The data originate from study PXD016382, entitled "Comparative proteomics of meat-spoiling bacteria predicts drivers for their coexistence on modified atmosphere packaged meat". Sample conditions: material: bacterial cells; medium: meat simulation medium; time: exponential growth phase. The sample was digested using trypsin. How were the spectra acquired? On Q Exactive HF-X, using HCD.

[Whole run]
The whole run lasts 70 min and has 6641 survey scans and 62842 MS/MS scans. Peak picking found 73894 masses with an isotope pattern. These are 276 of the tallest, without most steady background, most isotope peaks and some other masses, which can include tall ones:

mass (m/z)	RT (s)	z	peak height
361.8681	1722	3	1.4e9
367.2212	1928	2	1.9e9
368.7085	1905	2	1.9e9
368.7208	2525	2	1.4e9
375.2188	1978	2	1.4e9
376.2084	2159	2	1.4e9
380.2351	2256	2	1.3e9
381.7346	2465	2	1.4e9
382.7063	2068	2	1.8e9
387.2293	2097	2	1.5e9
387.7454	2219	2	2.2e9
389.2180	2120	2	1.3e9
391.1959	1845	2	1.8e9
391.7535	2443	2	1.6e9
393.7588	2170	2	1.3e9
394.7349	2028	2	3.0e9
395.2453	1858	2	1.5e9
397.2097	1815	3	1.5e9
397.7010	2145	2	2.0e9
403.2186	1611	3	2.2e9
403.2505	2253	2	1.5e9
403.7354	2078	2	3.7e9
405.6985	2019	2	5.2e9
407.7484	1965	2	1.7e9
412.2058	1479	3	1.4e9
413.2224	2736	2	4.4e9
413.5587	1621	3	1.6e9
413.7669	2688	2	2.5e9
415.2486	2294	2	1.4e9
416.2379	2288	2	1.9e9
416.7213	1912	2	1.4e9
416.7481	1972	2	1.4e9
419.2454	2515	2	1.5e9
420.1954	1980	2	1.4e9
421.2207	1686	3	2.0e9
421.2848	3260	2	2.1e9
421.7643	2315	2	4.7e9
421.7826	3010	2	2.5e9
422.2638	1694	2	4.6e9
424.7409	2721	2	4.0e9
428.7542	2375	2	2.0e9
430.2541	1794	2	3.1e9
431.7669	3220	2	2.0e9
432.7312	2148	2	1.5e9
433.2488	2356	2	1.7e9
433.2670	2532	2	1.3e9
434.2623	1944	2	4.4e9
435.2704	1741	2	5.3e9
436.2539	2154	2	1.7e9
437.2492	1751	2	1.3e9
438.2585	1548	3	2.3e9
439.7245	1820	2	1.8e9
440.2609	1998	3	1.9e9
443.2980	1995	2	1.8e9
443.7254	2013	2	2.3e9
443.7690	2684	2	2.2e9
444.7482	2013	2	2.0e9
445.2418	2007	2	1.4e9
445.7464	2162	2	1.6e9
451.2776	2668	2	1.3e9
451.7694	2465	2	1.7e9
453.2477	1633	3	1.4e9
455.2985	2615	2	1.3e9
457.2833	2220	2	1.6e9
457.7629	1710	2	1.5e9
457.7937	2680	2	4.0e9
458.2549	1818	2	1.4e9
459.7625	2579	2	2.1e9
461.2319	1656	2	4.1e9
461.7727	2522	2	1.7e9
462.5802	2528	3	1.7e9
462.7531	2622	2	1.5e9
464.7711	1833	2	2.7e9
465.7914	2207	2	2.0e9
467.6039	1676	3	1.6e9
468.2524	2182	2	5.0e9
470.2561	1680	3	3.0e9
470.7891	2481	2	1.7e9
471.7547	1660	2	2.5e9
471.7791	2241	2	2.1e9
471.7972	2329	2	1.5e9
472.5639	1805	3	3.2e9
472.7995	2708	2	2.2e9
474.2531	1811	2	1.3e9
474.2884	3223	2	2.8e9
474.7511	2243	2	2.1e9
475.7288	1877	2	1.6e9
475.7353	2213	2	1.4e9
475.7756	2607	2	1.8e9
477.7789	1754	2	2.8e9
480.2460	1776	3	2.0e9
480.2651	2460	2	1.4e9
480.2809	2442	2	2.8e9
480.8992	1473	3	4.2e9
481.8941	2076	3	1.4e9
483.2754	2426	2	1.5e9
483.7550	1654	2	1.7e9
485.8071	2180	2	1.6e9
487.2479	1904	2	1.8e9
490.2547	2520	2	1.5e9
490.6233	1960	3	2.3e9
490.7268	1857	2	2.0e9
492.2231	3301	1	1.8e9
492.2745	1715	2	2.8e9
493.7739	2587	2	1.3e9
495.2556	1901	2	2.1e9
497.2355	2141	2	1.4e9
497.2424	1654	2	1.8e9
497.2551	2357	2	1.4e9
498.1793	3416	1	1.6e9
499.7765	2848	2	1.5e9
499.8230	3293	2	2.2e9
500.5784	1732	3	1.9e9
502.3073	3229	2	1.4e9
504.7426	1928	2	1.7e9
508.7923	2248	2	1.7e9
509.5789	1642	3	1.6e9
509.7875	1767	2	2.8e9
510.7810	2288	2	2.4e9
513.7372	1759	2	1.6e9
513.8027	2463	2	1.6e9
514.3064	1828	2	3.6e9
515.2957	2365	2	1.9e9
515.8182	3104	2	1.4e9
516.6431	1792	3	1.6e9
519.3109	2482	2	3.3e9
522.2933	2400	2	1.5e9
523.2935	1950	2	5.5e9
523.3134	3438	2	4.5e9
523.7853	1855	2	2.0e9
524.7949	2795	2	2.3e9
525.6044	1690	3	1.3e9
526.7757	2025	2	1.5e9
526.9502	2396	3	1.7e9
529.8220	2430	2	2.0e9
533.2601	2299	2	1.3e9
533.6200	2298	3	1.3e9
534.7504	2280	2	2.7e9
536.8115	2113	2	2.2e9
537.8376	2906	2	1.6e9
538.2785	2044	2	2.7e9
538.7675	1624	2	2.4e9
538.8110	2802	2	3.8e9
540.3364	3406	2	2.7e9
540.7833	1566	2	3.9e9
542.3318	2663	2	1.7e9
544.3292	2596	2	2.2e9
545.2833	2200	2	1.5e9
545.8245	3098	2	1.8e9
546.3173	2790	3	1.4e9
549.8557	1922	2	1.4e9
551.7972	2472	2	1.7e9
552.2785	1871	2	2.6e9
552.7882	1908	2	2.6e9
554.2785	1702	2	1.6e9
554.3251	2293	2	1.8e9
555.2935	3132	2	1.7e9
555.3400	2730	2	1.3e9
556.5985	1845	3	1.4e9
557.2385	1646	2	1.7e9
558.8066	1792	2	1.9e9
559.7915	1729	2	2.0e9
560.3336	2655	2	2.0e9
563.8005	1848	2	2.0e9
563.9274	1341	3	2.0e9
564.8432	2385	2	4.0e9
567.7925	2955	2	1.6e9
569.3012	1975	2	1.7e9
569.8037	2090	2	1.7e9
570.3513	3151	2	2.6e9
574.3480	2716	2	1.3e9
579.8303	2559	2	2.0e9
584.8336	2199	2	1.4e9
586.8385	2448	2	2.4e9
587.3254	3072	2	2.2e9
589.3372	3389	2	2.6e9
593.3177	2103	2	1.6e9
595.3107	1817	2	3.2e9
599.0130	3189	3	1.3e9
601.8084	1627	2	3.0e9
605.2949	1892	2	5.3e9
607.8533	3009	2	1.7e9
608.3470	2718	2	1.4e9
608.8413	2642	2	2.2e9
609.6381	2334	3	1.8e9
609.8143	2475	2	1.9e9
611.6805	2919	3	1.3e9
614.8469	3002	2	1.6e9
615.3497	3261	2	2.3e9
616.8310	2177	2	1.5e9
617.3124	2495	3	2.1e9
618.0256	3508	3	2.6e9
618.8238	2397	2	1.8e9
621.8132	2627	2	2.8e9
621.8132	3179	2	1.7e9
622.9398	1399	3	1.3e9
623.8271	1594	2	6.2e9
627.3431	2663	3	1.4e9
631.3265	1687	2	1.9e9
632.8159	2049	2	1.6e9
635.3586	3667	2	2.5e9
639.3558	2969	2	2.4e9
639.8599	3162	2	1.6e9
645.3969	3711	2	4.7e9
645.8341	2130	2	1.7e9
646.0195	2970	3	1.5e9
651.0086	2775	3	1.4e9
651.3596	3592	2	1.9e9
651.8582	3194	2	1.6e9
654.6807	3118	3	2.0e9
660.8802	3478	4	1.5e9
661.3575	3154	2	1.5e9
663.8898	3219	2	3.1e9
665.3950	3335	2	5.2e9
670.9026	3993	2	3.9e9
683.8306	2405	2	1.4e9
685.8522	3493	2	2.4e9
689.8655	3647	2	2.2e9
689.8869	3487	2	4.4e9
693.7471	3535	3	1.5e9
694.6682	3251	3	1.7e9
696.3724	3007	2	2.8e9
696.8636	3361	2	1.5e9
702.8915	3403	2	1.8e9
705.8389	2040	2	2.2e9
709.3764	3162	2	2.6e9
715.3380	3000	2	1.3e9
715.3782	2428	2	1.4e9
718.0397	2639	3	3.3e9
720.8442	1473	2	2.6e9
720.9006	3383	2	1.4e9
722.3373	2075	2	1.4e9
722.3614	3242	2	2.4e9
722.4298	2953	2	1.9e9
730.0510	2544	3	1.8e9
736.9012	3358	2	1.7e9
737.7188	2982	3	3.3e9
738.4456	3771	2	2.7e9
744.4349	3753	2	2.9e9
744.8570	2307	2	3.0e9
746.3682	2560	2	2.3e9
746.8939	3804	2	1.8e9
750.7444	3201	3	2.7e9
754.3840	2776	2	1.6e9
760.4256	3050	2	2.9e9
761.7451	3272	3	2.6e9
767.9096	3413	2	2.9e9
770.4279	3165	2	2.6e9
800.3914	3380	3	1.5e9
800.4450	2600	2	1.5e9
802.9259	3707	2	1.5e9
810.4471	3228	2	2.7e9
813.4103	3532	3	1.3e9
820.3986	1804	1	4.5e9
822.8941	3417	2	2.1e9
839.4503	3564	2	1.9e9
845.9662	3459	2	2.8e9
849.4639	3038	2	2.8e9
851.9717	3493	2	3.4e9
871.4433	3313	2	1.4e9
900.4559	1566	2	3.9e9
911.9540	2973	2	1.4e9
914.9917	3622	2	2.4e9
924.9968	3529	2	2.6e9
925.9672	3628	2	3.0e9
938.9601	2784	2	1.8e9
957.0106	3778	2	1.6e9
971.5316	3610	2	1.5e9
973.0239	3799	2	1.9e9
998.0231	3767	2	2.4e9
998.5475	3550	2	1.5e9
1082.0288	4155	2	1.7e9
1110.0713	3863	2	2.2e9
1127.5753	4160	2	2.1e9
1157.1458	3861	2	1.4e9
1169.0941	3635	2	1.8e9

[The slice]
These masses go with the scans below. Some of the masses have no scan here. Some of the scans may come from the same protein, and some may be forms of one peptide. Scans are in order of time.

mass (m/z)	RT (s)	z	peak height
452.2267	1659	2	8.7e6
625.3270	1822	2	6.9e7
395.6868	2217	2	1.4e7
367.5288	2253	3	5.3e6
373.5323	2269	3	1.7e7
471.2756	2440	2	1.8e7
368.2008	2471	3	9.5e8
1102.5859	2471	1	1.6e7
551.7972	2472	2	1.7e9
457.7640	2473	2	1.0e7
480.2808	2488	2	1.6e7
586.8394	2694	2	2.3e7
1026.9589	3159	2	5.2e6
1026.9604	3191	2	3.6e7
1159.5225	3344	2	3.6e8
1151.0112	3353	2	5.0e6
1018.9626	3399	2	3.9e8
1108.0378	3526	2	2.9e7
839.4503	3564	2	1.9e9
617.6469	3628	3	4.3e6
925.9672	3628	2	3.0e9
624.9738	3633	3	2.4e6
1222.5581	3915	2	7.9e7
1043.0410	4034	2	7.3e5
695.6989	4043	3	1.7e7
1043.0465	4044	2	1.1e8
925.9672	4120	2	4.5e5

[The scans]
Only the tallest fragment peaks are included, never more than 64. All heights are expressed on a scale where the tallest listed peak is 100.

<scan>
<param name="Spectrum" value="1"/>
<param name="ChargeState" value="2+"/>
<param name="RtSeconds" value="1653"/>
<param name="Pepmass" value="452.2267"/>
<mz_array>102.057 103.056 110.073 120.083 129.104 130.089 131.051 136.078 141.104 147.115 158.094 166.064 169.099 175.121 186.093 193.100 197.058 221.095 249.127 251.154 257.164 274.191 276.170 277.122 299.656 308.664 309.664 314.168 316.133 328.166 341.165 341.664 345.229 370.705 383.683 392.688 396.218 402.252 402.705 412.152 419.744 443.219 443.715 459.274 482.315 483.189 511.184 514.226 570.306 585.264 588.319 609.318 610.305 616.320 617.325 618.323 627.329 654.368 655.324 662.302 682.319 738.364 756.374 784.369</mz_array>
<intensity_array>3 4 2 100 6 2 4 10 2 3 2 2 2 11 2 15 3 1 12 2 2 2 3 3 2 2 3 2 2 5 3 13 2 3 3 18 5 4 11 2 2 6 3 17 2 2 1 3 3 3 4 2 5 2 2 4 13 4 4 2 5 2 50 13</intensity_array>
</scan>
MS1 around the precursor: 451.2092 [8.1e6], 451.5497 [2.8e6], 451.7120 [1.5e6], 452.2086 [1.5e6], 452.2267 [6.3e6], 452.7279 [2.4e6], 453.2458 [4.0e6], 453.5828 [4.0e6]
Identified fragments:
175.12  y1
274.19  y2
345.23  y3
402.25  y4
459.27  y5
570.31  y6
627.33  y7
314.17  y7 2+
756.37  y8
277.12  b2
158.09  y1-NH3
257.16  y2-NH3
609.32  y7-H2O
610.31  y7-NH3
738.36  y8-H2O
316.13  b3-H2O
249.13  a2
443.22  precursor-H2O 2+
443.72  precursor-NH3 2+
102.06  immonium E
120.08  immonium F
Candidates:
1. FEGE(-h2o)GGAVR [65%]
Protein: Enolase (eno, A0AAW9JYH5), if the peptide is right

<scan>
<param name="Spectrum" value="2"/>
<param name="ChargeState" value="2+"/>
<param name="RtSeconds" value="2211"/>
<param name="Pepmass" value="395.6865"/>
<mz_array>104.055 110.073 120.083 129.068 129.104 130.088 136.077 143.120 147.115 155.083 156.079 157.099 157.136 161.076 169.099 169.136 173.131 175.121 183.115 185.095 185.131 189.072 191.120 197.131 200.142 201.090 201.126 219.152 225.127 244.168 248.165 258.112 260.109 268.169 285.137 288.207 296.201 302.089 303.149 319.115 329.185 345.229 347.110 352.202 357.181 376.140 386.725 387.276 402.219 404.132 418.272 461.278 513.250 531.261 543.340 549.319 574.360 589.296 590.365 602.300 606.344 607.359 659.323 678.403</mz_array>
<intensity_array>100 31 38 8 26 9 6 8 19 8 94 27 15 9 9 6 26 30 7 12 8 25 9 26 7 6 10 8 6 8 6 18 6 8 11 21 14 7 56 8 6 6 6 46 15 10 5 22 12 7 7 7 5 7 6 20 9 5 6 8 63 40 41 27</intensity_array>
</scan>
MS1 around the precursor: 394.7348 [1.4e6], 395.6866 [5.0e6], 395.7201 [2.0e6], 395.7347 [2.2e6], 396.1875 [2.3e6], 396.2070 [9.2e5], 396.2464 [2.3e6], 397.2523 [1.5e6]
Identified fragments:
156.08  y1
303.15  y2
402.22  y3
531.26  y4
602.30  y5
659.32  y6
189.07  b2
260.11  b3
285.14  y2-H2O
513.25  y4-H2O
161.08  a2
258.11  int GAE
357.18  int GAEV
104.06  immonium M
110.07  immonium H
120.08  immonium F
Candidates:
1. MGAEVFH [99%]
Protein: Enolase (eno, A0AAW9JYH5)

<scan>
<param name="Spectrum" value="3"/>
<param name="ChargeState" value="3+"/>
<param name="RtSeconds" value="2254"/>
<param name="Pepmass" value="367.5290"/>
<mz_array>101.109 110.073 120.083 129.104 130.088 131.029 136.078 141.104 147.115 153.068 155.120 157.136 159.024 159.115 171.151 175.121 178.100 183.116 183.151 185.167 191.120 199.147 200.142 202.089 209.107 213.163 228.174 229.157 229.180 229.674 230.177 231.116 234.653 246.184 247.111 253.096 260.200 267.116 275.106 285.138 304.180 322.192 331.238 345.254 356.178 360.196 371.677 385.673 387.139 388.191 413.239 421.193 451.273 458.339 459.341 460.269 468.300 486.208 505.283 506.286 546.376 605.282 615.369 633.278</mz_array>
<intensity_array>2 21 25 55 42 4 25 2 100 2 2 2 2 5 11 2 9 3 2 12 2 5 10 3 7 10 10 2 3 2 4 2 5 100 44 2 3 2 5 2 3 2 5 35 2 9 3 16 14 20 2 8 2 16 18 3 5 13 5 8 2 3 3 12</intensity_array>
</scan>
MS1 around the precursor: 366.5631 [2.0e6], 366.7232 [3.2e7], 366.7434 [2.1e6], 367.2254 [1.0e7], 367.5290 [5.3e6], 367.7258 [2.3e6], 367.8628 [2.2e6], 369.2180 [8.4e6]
Identified fragments:
147.12  y1
260.20  y2
331.24  y3
468.30  y4
234.65  y4 2+
615.37  y5
413.24  y7 2+
387.14  b4
486.21  b5
633.28  b6
385.67  b7 2+
421.19  b8 2+
129.10  y1-H2O
130.09  y1-NH3
451.27  y4-NH3
605.28  a6
322.19  int HAL
356.18  int FHA
101.11  immonium K
110.07  immonium H
120.08  immonium F
Candidates:
1. M(ox)GAE(-h2o)VFHALK [90%]
Protein: Enolase (eno, A0AAW9JYH5)

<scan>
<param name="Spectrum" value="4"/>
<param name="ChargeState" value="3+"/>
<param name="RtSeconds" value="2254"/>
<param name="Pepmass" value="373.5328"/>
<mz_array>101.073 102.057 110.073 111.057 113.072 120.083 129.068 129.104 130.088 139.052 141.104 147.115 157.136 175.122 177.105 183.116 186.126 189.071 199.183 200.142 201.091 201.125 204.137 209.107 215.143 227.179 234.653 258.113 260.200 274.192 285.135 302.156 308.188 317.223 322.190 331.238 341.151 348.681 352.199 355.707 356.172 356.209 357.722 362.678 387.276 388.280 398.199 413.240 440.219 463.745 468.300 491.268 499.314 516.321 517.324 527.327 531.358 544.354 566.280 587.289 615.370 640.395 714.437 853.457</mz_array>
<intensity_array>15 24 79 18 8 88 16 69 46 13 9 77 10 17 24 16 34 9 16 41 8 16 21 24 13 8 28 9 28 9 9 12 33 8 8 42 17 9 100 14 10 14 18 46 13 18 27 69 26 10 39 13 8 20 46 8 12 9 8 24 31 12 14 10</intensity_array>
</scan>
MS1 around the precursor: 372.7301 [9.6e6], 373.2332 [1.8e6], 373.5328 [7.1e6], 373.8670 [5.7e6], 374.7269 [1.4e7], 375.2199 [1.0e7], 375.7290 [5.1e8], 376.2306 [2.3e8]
Relative to scan 3, this peptide measures about 18.01 Da heavier. Recurring here: that scan's y1, y2, y3, y4, y4 2+ and y5.
Identified fragments:
147.12  y1
260.20  y2
331.24  y3
468.30  y4
234.65  y4 2+
615.37  y5
308.19  y5 2+
714.44  y6
357.72  y6 2+
129.10  y1-H2O
130.09  y1-NH3
413.24  y7-H2O 2+
341.15  b4-CH4SO
440.22  b5-CH4SO
587.29  b6-CH4SO
352.20  precursor-CH4SO 3+
258.11  int GAE
322.19  int HAL
102.06  immonium E
110.07  immonium H
120.08  immonium F
Candidates:
1. M(ox)GAEVFHALK [99%]
Protein: Enolase (eno, A0AAW9JYH5)

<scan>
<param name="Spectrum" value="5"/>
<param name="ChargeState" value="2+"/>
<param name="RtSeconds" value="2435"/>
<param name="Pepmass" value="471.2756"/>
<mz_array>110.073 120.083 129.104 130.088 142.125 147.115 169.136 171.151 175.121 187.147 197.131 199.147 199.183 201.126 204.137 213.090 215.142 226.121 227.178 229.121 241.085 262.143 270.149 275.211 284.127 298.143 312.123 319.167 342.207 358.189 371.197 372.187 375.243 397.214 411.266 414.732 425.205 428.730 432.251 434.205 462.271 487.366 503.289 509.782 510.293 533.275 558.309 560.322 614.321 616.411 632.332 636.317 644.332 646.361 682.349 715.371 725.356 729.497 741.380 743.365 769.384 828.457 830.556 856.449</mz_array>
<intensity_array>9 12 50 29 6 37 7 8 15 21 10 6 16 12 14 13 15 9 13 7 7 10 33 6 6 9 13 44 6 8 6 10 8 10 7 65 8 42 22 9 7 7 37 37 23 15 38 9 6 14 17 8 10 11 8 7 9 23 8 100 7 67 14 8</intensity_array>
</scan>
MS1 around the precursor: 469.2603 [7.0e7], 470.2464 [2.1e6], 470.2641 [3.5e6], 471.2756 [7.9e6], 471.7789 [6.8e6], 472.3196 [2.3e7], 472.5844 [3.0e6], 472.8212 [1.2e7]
Identified fragments:
147.12  y1
262.14  y2
319.17  y3
432.25  y4
503.29  y5
632.33  y6
715.37  y7
358.19  y7 2+
828.46  y8
414.73  y8 2+
227.18  b2
129.10  y1-H2O
130.09  y1-NH3
614.32  y6-H2O
199.18  a2
462.27  precursor-H2O 2+
284.13  int T(-h2o)EA
371.20  int EALG
397.21  int LT(-h2o)EA
Candidates:
1. LLT(-h2o)EALGDK [85%]
Protein: Enolase (eno, A0AAW9JYH5)

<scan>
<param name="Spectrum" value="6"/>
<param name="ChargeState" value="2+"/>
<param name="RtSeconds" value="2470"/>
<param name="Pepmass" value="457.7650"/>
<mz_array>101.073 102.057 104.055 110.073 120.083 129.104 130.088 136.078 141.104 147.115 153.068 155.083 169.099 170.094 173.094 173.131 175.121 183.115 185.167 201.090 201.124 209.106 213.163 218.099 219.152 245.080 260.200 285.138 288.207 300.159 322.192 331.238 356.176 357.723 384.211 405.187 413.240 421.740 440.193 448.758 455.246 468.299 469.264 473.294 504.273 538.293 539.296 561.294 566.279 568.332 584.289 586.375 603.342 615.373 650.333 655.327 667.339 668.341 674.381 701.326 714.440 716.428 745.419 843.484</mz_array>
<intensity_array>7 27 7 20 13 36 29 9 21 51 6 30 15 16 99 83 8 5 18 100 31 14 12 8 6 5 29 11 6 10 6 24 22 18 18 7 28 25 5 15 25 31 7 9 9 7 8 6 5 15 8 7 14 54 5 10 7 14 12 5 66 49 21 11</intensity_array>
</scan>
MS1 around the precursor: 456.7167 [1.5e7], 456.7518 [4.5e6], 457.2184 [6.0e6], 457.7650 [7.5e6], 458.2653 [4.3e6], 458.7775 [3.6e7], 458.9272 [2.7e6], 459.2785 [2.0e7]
Relative to scan 4, this peptide measures about 204.06 Da lighter. Recurring here: scan 4's y1, y2, y3, y4, y5, y6 and y6 2+.
Identified fragments:
147.12  y1
260.20  y2
331.24  y3
468.30  y4
615.37  y5
714.44  y6
357.72  y6 2+
843.48  y7
201.09  b2
300.16  b3
584.29  b5
655.33  b6
129.10  y1-H2O
130.09  y1-NH3
413.24  y7-H2O 2+
566.28  b5-H2O
173.09  a2
448.76  precursor-H2O 2+
209.11  int HA
285.14  int FH
322.19  int HAL
356.18  int FHA
384.21  int VFH
455.25  int VFHA
469.26  int FHAL
102.06  immonium E
110.07  immonium H
120.08  immonium F
Candidates:
1. AEVFHALK [99%]
Protein: Enolase (eno, A0AAW9JYH5)

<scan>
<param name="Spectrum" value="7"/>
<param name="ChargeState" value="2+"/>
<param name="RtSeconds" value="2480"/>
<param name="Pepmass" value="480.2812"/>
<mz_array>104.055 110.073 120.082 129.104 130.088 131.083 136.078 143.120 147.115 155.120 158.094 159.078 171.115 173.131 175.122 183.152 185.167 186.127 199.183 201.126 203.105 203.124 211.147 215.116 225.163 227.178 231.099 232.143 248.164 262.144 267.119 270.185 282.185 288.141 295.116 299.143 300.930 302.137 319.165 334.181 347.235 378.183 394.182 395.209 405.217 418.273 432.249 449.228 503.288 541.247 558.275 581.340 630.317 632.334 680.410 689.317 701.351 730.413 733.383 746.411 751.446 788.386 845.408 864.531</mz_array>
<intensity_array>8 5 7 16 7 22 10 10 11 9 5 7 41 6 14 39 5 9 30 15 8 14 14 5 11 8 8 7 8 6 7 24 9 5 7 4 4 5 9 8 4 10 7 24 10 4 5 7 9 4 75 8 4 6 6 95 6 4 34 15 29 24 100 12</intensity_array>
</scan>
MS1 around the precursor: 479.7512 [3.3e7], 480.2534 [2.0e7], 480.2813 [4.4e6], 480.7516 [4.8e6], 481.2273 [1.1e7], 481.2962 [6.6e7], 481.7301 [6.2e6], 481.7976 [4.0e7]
Relative to scan 5, this peptide measures about 18.01 Da heavier. Shared peaks include that scan's b2, y1, y2, y3, y4, y5 and y6. Shifted by that mass: that scan's y7 to 733.38.
Identified fragments:
147.12  y1
262.14  y2
319.17  y3
432.25  y4
503.29  y5
632.33  y6
733.38  y7
227.18  b2
129.10  y1-H2O
130.09  y1-NH3
302.14  y3-NH3
680.41  b7-H2O
199.18  a2
Candidates:
1. LLTEALGDK [90%]
Protein: Enolase (eno, A0AAW9JYH5)
Looks chimeric with: IGVMYYGR, charge 2, m/z 479.75; its peaks: b2 171.12, y1 175.12, y2 232.14, b3 270.19, y3 395.21, y4 558.28, y5 689.32, y6 788.39, y7 845.41

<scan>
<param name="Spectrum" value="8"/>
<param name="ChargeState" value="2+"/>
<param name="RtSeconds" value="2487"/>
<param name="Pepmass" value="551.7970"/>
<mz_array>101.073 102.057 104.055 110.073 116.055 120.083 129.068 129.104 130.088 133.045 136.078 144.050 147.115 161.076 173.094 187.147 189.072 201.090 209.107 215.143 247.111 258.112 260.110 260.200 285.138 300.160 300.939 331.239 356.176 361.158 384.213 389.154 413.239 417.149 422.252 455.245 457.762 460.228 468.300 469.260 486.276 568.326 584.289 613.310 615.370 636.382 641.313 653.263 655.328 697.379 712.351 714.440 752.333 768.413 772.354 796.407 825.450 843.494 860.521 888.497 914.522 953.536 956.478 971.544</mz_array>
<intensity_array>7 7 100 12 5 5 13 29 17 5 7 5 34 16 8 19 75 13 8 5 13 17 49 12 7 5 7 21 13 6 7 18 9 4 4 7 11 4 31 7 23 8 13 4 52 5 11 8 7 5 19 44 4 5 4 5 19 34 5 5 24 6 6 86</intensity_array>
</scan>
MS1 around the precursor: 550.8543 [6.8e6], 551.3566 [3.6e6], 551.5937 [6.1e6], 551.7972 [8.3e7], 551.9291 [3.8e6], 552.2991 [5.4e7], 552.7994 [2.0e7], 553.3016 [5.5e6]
Against scan 4, this peptide measures about 16.00 Da lighter. Recurring here: scan 4's y1, y2, y3, y4, y5 and y6.
Identified fragments:
147.12  y1
260.20  y2
331.24  y3
468.30  y4
615.37  y5
714.44  y6
914.52  y8
457.76  y8 2+
971.54  y9
486.28  y9 2+
189.07  b2
260.11  b3
389.15  b4
772.35  b7
956.48  b9
129.10  y1-H2O
130.09  y1-NH3
413.24  y7-H2O 2+
953.54  y9-H2O
161.08  a2
361.16  a4
101.07  int GA-CO
129.07  int GA
173.09  int AE-CO
201.09  int AE
209.11  int HA
258.11  int GAE
285.14  int FH
300.16  int AEV
356.18  int FHA
455.25  int VFHA
469.26  int FHAL
102.06  immonium E
104.06  immonium M
110.07  immonium H
120.08  immonium F
Candidates:
1. MGAEVFHALK [99%]
Protein: Enolase (eno, A0AAW9JYH5)

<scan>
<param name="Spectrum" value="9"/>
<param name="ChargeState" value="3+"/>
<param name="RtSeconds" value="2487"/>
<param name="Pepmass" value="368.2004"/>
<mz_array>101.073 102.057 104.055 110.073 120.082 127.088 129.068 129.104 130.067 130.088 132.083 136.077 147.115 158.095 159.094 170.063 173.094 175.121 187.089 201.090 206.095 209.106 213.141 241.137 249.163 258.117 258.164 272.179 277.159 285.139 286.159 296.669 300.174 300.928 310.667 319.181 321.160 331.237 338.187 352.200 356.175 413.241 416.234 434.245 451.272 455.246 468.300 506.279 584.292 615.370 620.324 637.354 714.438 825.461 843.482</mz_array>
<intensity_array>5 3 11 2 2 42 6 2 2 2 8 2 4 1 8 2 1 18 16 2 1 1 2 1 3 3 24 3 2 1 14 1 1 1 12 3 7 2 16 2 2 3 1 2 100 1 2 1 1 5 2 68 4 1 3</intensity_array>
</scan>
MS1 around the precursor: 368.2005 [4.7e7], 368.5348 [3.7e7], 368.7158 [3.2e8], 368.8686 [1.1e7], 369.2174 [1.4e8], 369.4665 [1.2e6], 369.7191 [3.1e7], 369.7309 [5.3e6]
The same neutral mass as scan 8, in a different charge state and at about the same time. The peaks in common include that scan's y1, y3, y4, y5 and y6.
Identified fragments:
147.12  y1
331.24  y3
468.30  y4
615.37  y5
714.44  y6
843.48  y7
129.10  y1-H2O
130.09  y1-NH3
451.27  y4-NH3
413.24  y7-H2O 2+
356.18  int FHA
455.25  int VFHA
102.06  immonium E
104.06  immonium M
110.07  immonium H
120.08  immonium F
Candidates:
1. MGAEVFHALK [99%]
Protein: Enolase (eno, A0AAW9JYH5)

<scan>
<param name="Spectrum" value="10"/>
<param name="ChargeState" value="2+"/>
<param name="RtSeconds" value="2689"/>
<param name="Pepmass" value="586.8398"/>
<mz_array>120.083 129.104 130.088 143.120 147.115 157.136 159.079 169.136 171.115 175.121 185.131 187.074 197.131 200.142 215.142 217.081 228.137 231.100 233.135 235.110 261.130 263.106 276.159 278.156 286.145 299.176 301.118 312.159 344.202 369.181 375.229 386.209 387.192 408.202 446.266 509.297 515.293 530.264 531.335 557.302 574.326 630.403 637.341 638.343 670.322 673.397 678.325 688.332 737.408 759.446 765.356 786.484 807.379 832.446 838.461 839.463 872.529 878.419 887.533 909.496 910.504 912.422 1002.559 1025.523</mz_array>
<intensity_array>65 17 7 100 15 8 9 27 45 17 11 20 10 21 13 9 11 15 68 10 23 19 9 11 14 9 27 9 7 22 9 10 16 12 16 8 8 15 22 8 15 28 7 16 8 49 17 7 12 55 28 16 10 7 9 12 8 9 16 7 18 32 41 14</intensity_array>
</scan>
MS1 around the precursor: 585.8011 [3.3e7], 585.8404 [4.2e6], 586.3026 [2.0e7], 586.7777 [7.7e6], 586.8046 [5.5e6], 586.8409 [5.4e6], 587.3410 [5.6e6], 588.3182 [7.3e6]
Identified fragments:
147.12  y1
276.16  y2
375.23  y3
446.27  y4
574.33  y5
673.40  y6
786.48  y7
887.53  y8
1002.56  y9
171.12  b2
286.15  b3
387.19  b4
129.10  y1-H2O
130.09  y1-NH3
557.30  y5-NH3
369.18  b4-H2O
143.12  a2
299.18  int VQA
Candidates:
1. AVDTIVQAVEK [99%]
Protein: Enolase (eno, A0AAW9JYH5)

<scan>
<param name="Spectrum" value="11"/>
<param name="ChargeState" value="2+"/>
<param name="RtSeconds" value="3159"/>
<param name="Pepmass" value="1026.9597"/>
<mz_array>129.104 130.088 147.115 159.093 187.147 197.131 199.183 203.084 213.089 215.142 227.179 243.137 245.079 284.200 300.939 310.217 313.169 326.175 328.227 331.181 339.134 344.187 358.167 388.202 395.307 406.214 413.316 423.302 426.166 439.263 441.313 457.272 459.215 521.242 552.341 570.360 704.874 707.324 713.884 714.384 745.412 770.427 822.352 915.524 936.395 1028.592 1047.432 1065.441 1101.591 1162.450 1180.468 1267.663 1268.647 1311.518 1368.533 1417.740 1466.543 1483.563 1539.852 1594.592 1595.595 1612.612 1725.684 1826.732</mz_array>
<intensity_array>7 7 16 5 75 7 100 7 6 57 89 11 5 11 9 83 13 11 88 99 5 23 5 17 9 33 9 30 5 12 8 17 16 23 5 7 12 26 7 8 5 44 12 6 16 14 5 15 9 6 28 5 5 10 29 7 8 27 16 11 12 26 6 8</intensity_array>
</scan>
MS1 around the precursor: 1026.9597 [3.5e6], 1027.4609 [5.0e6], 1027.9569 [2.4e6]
Identified fragments:
147.12  y1
406.21  y3
521.24  y4
707.32  y5
822.35  y6
936.40  y7
1065.44  y8
1180.47  y9
1311.52  y10
1368.53  y11
1483.56  y12
1612.61  y13
1725.68  y14
1826.73  y15
227.18  b2
328.23  b3
441.31  b4
570.36  b5
129.10  y1-H2O
130.09  y1-NH3
331.18  y2-H2O
388.20  y3-H2O
1047.43  y8-H2O
1162.45  y9-H2O
1466.54  y12-NH3
1594.59  y13-H2O
310.22  b3-H2O
423.30  b4-H2O
552.34  b5-H2O
199.18  a2
413.32  a4
187.15  int IT-CO
197.13  int IT-H2O
215.14  int IT
243.14  int IE
245.08  int ED
326.18  int TIE-H2O
344.19  int TIE
358.17  int IED
457.27  int ITIE
459.22  int TIED
159.09  immonium W
1595.60  y13-H2O M+1
Candidates:
1. IITIEDGMDENDWDGW(ox)K [98%]
Protein: Enolase (eno, A0AAW9JYH5)

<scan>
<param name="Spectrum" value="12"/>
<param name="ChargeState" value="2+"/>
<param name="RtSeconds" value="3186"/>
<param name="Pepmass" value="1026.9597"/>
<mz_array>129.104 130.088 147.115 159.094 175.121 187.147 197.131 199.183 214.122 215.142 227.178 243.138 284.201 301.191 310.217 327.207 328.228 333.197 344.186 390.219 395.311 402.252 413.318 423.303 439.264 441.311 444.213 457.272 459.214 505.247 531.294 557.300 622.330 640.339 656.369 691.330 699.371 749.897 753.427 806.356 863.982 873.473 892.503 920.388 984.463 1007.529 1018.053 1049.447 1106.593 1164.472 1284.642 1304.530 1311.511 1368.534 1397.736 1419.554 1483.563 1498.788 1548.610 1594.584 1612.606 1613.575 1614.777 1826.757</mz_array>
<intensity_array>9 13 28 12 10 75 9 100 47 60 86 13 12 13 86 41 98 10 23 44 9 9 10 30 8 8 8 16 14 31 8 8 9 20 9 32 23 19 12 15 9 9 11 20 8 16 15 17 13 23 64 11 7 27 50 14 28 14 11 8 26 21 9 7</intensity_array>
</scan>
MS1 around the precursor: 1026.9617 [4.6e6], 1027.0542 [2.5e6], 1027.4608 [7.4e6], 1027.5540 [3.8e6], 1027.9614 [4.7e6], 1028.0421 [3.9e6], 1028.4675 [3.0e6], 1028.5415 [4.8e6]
Same precursor as scan 11 and at about the same time. A modification may sit on another residue here, which would move the fragments between the two sites. Shared peaks include scan 11's b3, b4, y1, y10, y11, y12, y13 and y15.
Identified fragments:
147.12  y1
333.20  y2
390.22  y3
505.25  y4
691.33  y5
806.36  y6
1049.45  y8
1164.47  y9
1311.51  y10
1368.53  y11
1483.56  y12
1612.61  y13
1826.76  y15
227.18  b2
328.23  b3
441.31  b4
129.10  y1-H2O
130.09  y1-NH3
1304.53  y11-CH4SO
1548.61  y13-CH4SO
1594.58  y13-H2O
310.22  b3-H2O
423.30  b4-H2O
199.18  a2
413.32  a4
187.15  int IT-CO
197.13  int IT-H2O
215.14  int IT
243.14  int IE
344.19  int TIE
457.27  int ITIE
459.21  int TIED
159.09  immonium W
Candidates:
1. IITIEDGM(ox)DENDWDGWK [99%]
Protein: Enolase (eno, A0AAW9JYH5)

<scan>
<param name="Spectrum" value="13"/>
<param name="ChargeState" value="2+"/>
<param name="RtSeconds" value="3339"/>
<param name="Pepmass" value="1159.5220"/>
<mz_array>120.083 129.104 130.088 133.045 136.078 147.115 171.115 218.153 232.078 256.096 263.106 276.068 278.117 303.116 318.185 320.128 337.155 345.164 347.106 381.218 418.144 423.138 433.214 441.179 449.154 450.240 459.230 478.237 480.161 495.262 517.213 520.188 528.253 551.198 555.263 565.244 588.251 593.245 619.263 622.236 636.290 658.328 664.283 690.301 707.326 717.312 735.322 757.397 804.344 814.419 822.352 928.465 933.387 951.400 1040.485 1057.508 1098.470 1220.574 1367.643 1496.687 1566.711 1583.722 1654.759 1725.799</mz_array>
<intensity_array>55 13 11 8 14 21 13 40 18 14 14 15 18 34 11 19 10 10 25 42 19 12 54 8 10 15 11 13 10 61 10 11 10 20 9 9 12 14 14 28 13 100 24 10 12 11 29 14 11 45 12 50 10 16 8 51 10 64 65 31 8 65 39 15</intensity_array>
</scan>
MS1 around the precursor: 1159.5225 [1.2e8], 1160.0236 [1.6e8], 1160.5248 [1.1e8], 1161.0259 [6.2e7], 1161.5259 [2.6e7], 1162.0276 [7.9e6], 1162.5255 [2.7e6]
Identified fragments:
147.12  y1
218.15  y2
381.22  y3
495.26  y4
658.33  y5
757.40  y6
814.42  y7
928.47  y8
1057.51  y9
1220.57  y10
1367.64  y11
1496.69  y12
1583.72  y13
1654.76  y14
1725.80  y15
171.12  b2
318.19  b3
433.21  b4
593.25  b5
664.28  b6
735.32  b7
822.35  b8
951.40  b9
1098.47  b10
129.10  y1-H2O
130.09  y1-NH3
478.24  y4-NH3
1040.49  y9-NH3
717.31  b7-H2O
804.34  b8-H2O
933.39  b9-H2O
636.29  a6
707.33  a7
232.08  int C(cam)A
263.11  int FD
276.07  int DC(cam)
278.12  int YN
303.12  int C(cam)AA
320.13  int GFD
347.11  int DC(cam)A
418.14  int DC(cam)AA
423.14  int FDC(cam)
441.18  int YNY
480.16  int GFDC(cam)
120.08  immonium F
133.05  immonium C(cam)
136.08  immonium Y
Candidates:
1. LGFDC(cam)AASEFYENGVYNYAK [99%]
Protein: Enolase (eno, A0AAW9JYH5)

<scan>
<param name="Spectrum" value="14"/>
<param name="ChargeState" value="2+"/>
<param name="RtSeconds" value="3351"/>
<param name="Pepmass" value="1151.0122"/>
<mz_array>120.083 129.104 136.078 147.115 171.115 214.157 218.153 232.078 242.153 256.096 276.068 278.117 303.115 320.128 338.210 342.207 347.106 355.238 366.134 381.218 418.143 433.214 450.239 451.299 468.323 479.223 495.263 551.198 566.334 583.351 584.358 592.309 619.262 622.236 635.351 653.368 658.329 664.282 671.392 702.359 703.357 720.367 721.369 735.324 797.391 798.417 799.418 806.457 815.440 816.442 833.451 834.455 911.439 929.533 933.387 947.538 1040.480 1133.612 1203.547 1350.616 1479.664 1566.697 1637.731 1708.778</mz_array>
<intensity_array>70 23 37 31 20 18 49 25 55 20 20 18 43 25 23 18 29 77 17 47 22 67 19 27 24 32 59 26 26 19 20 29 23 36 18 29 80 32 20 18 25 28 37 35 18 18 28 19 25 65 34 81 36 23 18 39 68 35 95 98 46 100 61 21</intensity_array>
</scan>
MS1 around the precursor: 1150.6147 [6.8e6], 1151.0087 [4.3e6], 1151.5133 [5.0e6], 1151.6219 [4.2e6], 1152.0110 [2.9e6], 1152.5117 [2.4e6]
Identified fragments: none
Candidates: no reliable match

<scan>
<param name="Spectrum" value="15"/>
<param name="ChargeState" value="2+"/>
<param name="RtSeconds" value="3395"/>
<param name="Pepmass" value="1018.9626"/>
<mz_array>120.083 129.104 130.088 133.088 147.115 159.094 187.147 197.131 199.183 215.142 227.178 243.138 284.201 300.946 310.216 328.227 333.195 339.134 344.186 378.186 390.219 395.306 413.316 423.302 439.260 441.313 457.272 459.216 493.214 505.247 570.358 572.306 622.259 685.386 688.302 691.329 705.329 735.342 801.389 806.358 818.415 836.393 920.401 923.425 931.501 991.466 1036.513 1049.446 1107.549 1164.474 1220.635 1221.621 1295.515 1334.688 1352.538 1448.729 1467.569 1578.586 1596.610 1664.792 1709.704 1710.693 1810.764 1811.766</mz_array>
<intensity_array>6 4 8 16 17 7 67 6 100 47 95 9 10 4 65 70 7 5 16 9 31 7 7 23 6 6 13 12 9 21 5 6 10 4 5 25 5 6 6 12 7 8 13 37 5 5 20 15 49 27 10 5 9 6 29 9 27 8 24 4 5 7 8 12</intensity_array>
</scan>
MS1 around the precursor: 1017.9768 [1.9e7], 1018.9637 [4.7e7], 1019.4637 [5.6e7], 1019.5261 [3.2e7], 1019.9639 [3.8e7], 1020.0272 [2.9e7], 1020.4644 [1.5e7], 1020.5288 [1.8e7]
Relative to scan 11, the neutral mass is about 15.99 Da lighter. The peaks in common include that scan's b2, b3, b4, b5 and y1. Shifted by that mass: scan 11's y3 to 390.22, y4 to 505.25, y5 to 691.33, y6 to 806.36, y7 to 920.40.
Identified fragments:
147.12  y1
333.20  y2
390.22  y3
505.25  y4
691.33  y5
806.36  y6
920.40  y7
1049.45  y8
1164.47  y9
1295.52  y10
1352.54  y11
1467.57  y12
1596.61  y13
1709.70  y14
227.18  b2
328.23  b3
441.31  b4
570.36  b5
685.39  b6
129.10  y1-H2O
130.09  y1-NH3
310.22  b3-H2O
423.30  b4-H2O
199.18  a2
413.32  a4
187.15  int IT-CO
197.13  int IT-H2O
215.14  int IT
243.14  int IE
344.19  int TIE
457.27  int ITIE
459.22  int TIED
159.09  immonium W
1710.69  y14 M+1
Candidates:
1. IITIEDGMDENDWDGWK [99%]
Protein: Enolase (eno, A0AAW9JYH5)

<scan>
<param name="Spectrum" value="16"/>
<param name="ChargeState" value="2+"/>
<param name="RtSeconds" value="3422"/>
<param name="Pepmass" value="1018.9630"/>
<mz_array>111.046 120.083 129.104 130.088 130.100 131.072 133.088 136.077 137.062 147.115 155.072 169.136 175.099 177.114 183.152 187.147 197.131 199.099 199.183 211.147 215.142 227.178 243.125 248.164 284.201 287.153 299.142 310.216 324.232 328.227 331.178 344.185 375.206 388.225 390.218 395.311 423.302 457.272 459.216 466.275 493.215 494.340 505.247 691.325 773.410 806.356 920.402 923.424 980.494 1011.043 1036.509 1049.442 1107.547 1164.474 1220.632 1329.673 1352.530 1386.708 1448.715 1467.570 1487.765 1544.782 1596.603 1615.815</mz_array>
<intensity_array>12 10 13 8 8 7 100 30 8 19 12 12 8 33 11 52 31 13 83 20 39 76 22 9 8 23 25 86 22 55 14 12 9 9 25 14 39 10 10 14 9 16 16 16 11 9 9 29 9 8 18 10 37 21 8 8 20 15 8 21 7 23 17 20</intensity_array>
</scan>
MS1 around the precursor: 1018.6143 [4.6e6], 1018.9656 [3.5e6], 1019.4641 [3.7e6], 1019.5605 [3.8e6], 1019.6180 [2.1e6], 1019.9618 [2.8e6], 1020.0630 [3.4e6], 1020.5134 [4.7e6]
The same precursor as scan 15 and at about the same time. Recurring here: that scan's y5, y6, y7, y8, y9, y11, y12 and y13.
Identified fragments:
147.12  y1
390.22  y3
505.25  y4
691.33  y5
806.36  y6
920.40  y7
1049.44  y8
1164.47  y9
1352.53  y11
1467.57  y12
1596.60  y13
227.18  b2
328.23  b3
129.10  y1-H2O
130.09  y1-NH3
310.22  b3-H2O
423.30  b4-H2O
199.18  a2
344.19  int TIE
457.27  int ITIE
459.22  int TIED
Candidates:
1. IITIEDGMDENDWDGWK [99%]
Protein: Enolase (eno, A0AAW9JYH5)

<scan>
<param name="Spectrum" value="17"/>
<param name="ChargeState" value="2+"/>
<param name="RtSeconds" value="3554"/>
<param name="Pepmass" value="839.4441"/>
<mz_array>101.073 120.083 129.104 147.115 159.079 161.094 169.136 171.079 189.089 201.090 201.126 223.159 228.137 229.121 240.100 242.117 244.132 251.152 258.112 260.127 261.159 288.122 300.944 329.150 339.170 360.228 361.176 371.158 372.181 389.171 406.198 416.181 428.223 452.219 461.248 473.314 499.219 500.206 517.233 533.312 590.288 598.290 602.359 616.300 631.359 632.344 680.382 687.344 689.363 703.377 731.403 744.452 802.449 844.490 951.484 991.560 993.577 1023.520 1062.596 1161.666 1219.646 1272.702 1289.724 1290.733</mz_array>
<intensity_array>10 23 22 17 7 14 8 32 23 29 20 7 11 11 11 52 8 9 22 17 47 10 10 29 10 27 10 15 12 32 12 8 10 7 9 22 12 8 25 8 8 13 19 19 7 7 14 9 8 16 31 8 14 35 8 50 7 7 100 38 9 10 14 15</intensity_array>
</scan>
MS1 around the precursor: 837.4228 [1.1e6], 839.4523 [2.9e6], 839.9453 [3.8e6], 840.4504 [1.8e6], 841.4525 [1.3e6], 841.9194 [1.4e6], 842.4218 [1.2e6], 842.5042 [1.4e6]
Identified fragments:
147.12  y1
261.16  y2
360.23  y3
473.31  y4
602.36  y5
731.40  y6
844.49  y7
991.56  y8
1062.60  y9
1161.67  y10
1289.72  y11
189.09  b2
260.13  b3
389.17  b4
517.23  b5
616.30  b6
687.34  b7
129.10  y1-H2O
244.13  y2-NH3
1272.70  y11-NH3
171.08  b2-H2O
242.12  b3-H2O
371.16  b4-H2O
499.22  b5-H2O
500.21  b5-NH3
598.29  b6-H2O
161.09  a2
361.18  a4
159.08  int SA
201.09  int AE
228.14  int QV
240.10  int EQ-H2O
258.11  int EQ
288.12  int SAE
329.15  int AEQ
372.18  int LEE
416.18  int SAEQ
428.22  int AEQV
461.25  int AFLE
101.07  immonium Q
120.08  immonium F
1290.73  y11 M+1
Candidates:
1. TSAEQVAFLEELVNK [90%]
Protein: Enolase (eno, A0AAW9JYH5)

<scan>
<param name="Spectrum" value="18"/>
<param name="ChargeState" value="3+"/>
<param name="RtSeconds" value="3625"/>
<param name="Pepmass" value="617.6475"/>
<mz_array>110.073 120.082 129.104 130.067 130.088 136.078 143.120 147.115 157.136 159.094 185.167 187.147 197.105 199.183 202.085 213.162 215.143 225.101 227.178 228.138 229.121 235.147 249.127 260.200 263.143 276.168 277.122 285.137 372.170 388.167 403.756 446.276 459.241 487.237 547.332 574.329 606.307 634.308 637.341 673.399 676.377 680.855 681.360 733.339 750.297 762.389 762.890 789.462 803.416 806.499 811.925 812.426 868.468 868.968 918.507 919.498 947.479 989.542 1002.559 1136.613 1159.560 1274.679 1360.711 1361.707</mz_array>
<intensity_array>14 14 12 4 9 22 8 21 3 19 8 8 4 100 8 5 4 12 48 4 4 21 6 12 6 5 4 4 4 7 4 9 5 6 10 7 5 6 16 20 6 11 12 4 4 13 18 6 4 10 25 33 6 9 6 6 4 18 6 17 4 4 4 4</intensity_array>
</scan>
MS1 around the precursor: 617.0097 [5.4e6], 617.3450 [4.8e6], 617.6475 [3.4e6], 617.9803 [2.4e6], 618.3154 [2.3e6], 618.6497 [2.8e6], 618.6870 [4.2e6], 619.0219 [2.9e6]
Against scan 10, this peptide measures about 678.26 Da heavier. Shared peaks include scan 10's y1, y5, y6 and y9.
Identified fragments:
147.12  y1
574.33  y5
673.40  y6
1002.56  y9
277.12  b2
750.30  b7
129.10  y1-H2O
130.09  y1-NH3
249.13  a2
120.08  immonium F
Candidates:
1. FEGTEDAVDTIVQAVEK [90%]
Protein: Enolase (eno, A0AAW9JYH5)
Looks chimeric with: LLVYSHFAELETWLK, charge 3, m/z 617.01; its peaks: b2 227.18, y2 260.20, y4 547.33, y5 676.38, y6 789.46, y7 918.51, y8 989.54, y9 1136.61, y11 1360.71

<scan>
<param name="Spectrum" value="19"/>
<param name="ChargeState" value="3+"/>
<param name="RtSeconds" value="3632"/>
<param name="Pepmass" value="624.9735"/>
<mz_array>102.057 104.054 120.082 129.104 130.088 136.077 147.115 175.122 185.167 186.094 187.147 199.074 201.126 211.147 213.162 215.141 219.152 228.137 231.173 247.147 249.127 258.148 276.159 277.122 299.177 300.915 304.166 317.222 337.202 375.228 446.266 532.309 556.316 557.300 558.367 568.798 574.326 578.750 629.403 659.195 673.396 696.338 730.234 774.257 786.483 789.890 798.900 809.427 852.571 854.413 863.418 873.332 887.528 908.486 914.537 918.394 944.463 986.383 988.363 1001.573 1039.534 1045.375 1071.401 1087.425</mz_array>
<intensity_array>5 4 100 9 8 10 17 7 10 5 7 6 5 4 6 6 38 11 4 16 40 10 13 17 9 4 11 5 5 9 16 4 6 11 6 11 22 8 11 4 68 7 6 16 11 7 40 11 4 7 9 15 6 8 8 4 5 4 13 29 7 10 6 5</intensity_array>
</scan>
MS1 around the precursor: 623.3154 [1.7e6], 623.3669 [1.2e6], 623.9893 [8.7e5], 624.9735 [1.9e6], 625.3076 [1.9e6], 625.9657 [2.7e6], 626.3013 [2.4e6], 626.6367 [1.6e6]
Compared with scan 18, this peptide measures about 21.98 Da heavier. The peaks in common include that scan's b2, y1, y5 and y6.
Identified fragments:
147.12  y1
276.16  y2
375.23  y3
446.27  y4
574.33  y5
673.40  y6
337.20  y6 2+
786.48  y7
887.53  y8
798.90  y15 2+
863.42  y16 2+
277.12  b2
986.38  b9
1087.43  b10
129.10  y1-H2O
130.09  y1-NH3
258.15  y2-H2O
556.32  y5-H2O
557.30  y5-NH3
789.89  y15-H2O 2+
854.41  y16-H2O 2+
249.13  a2
185.17  int IV-CO
187.15  int TI-CO
213.16  int IV
215.14  int TI
228.14  int VQ
299.18  int VQA
102.06  immonium E
120.08  immonium F
Candidates:
1. FEGTEDAVDTIVQAVEK with a sodium ion in place of a proton (+21.982 Da) (unlocalised) [90%]
Protein: Enolase (eno, A0AAW9JYH5)

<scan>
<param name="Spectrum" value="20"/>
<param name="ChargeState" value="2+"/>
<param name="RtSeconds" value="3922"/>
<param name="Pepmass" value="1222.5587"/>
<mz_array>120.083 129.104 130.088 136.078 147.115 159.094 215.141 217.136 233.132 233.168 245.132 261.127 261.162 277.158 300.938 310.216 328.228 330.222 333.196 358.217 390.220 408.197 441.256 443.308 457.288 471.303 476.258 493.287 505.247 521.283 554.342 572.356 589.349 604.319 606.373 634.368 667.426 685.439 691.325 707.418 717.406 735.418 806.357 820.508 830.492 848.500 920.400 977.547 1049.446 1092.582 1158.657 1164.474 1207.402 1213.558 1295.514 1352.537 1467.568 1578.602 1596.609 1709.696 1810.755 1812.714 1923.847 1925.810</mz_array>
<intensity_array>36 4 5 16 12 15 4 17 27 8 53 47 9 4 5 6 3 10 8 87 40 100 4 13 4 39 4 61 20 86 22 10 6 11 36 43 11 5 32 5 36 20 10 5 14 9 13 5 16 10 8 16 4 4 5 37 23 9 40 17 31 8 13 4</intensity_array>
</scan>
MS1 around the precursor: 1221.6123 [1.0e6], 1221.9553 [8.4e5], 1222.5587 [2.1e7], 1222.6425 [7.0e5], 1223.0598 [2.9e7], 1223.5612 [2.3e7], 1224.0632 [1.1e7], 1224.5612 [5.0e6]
Relative to scan 16, the neutral mass is about 407.19 Da heavier. Shared peaks include that scan's y5, y6, y7, y8, y9, y11, y12 and y13. Shifted by that mass: scan 16's b2 to 634.37 (b5 here), b3 to 735.42 (b6 here).
Identified fragments:
147.12  y1
333.20  y2
390.22  y3
505.25  y4
691.33  y5
806.36  y6
920.40  y7
1049.45  y8
1164.47  y9
1295.51  y10
1352.54  y11
1467.57  y12
1596.61  y13
1709.70  y14
1810.76  y15
1923.85  y16
261.13  b2
408.20  b3
521.28  b4
634.37  b5
735.42  b6
848.50  b7
977.55  b8
1092.58  b9
129.10  y1-H2O
130.09  y1-NH3
1578.60  y13-H2O
717.41  b6-H2O
830.49  b7-H2O
233.13  a2
493.29  a4
606.37  a5
707.42  a6
820.51  a7
1213.56  precursor-H2O 2+
215.14  int IT
217.14  int PF-CO
233.17  int FI-CO
245.13  int PF
261.16  int FI
310.22  int IIT-H2O
328.23  int IIT
358.22  int PFI
471.30  int PFII
572.36  int PFIIT
685.44  int PFIITI
120.08  immonium F
136.08  immonium Y
159.09  immonium W
Candidates:
1. YPFIITIEDGMDENDWDGWK [99%]
Protein: Enolase (eno, A0AAW9JYH5)

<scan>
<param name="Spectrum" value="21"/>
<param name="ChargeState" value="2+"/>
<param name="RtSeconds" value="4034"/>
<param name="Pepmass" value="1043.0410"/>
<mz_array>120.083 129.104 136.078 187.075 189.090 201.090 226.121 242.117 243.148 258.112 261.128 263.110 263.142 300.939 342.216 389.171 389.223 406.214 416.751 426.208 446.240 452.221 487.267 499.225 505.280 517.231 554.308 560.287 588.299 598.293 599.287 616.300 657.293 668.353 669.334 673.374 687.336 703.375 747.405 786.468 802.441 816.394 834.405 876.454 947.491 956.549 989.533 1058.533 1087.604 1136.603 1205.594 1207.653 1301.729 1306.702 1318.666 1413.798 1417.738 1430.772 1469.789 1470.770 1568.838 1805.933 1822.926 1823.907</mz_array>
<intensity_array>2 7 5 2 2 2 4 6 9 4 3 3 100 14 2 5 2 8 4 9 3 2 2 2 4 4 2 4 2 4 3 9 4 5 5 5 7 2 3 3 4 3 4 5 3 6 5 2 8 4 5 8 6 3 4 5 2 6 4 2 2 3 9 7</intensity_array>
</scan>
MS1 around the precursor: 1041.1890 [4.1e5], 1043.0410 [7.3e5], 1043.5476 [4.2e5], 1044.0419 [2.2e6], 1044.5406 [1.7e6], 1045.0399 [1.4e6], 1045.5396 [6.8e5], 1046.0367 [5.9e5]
Against scan 17, the neutral mass is about 407.19 Da heavier. The peaks in common include that scan's b2, b4, b5, b6 and b7. Shifted by that mass: scan 17's y1 to 554.31 (y4 here), y2 to 668.35 (y5 here), y9 to 1469.79 (y12 here), y10 to 1568.84 (y13 here).
Identified fragments:
263.14  y2
426.21  y3
554.31  y4
668.35  y5
1469.79  y12
1568.84  y13
189.09  b2
389.17  b4
517.23  b5
616.30  b6
687.34  b7
834.41  b8
947.49  b9
1205.59  b11
1318.67  b12
1417.74  b13
1822.93  b16
242.12  b3-H2O
499.23  b5-H2O
598.29  b6-H2O
669.33  b7-H2O
816.39  b8-H2O
1058.53  b10-H2O
1805.93  b16-NH3
201.09  int AE
243.15  int NK
258.11  int EQ
261.13  int YP
342.22  int VNK
389.22  int KYP
406.21  int NKY
505.28  int VNKY
120.08  immonium F
136.08  immonium Y
Candidates:
1. TSAEQVAFLEELVNKYPF [99%]
Protein: Enolase (eno, A0AAW9JYH5)

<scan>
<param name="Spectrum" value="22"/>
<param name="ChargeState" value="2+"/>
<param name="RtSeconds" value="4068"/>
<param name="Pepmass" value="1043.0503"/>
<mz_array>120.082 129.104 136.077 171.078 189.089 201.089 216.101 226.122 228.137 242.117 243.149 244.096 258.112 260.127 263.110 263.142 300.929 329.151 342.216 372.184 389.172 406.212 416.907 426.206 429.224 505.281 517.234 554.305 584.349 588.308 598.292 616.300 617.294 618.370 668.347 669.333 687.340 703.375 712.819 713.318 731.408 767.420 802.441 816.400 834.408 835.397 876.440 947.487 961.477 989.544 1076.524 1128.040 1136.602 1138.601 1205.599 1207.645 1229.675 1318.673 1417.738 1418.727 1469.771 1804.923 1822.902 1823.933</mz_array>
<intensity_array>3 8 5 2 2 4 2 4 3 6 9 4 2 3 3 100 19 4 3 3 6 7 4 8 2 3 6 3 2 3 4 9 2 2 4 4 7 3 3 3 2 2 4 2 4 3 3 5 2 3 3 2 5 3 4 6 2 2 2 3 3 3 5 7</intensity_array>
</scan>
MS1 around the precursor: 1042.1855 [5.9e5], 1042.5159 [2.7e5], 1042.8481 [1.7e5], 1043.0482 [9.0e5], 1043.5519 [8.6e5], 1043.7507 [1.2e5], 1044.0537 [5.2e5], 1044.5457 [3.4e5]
The same precursor as scan 21. The peaks in common include scan 21's b11, b12, b13, y2, y3, y4, y5 and y12.
Identified fragments:
263.14  y2
426.21  y3
554.31  y4
668.35  y5
767.42  y6
1138.60  y9
1469.77  y12
189.09  b2
260.13  b3
389.17  b4
517.23  b5
616.30  b6
687.34  b7
834.41  b8
947.49  b9
1076.52  b10
1205.60  b11
1318.67  b12
1417.74  b13
171.08  b2-H2O
242.12  b3-H2O
598.29  b6-H2O
669.33  b7-H2O
816.40  b8-H2O
1804.92  b16-H2O
588.31  a6
201.09  int AE
228.14  int QV
243.15  int NK
258.11  int EQ
329.15  int AEQ
342.22  int VNK
406.21  int NKY
505.28  int VNKY
120.08  immonium F
136.08  immonium Y
Candidates:
1. TSAEQVAFLEELVNKYPF [99%]
Protein: Enolase (eno, A0AAW9JYH5)

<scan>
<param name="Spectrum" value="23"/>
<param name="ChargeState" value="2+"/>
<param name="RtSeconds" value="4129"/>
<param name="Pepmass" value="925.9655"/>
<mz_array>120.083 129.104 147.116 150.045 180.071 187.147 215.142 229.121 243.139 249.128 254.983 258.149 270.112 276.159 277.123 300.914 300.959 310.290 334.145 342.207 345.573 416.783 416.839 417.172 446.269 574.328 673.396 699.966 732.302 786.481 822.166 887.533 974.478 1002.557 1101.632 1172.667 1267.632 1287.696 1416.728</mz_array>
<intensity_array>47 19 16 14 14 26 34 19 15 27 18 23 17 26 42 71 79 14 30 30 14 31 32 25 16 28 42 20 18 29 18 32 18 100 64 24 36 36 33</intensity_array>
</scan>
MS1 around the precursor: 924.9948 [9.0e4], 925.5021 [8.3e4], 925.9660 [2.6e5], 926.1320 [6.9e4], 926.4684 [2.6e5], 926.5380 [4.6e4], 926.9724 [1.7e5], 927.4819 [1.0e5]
Same neutral mass as scan 18, in a different charge state, but 8 min later. Recurring here: scan 18's b2, y1, y5, y6 and y9.
Identified fragments:
147.12  y1
276.16  y2
446.27  y4
574.33  y5
673.40  y6
786.48  y7
887.53  y8
1002.56  y9
1101.63  y10
1172.67  y11
1287.70  y12
1416.73  y13
277.12  b2
334.15  b3
129.10  y1-H2O
258.15  y2-H2O
732.30  b7-H2O
249.13  a2
187.15  int TI-CO
215.14  int TI
229.12  int VE
120.08  immonium F
Candidates:
1. FEGTEDAVDTIVQAVEK [99%]
Protein: Enolase (eno, A0AAW9JYH5)

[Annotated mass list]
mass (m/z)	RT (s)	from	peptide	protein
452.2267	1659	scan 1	FEGE(-h2o)GGAVR (uncertain)	eno, if the peptide is right
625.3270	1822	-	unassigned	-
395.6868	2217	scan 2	MGAEVFH	eno
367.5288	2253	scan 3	M(ox)GAE(-h2o)VFHALK	eno
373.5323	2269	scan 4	M(ox)GAEVFHALK	eno
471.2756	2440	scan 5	LLT(-h2o)EALGDK	eno
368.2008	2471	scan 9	MGAEVFHALK	eno
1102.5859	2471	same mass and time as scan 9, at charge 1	MGAEVFHALK	eno
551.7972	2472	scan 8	MGAEVFHALK	eno
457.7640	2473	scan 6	AEVFHALK	eno
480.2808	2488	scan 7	LLTEALGDK	eno
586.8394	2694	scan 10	AVDTIVQAVEK	eno
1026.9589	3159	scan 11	IITIEDGMDENDWDGW(ox)K	eno
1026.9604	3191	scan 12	IITIEDGM(ox)DENDWDGWK	eno
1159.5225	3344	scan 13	LGFDC(cam)AASEFYENGVYNYAK	eno
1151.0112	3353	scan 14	unassigned	-
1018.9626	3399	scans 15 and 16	IITIEDGMDENDWDGWK	eno
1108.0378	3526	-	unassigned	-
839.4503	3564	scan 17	TSAEQVAFLEELVNK	eno
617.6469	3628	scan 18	FEGTEDAVDTIVQAVEK	eno
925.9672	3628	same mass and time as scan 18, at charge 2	FEGTEDAVDTIVQAVEK	eno
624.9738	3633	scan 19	FEGTEDAVDTIVQAVEK with a sodium ion in place of a proton (+21.982 Da); the site is not settled	eno
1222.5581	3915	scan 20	YPFIITIEDGMDENDWDGWK	eno
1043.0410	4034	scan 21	TSAEQVAFLEELVNKYPF	eno
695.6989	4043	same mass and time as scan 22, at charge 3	TSAEQVAFLEELVNKYPF	eno
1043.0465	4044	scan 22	TSAEQVAFLEELVNKYPF	eno
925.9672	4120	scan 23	FEGTEDAVDTIVQAVEK	eno

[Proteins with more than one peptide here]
- Scans 2, 3, 4, 5, 6, 7, 8, 9, 10, 11, 12, 13, 15, 16, 17, 18, 19, 20, 21, 22 and 23: 11 peptides of Enolase (eno, A0AAW9JYH5). These scans cover residues 181-190, 212-228, 239-258 and 268-311 of its 434 residues. Scan 1 may belong here too.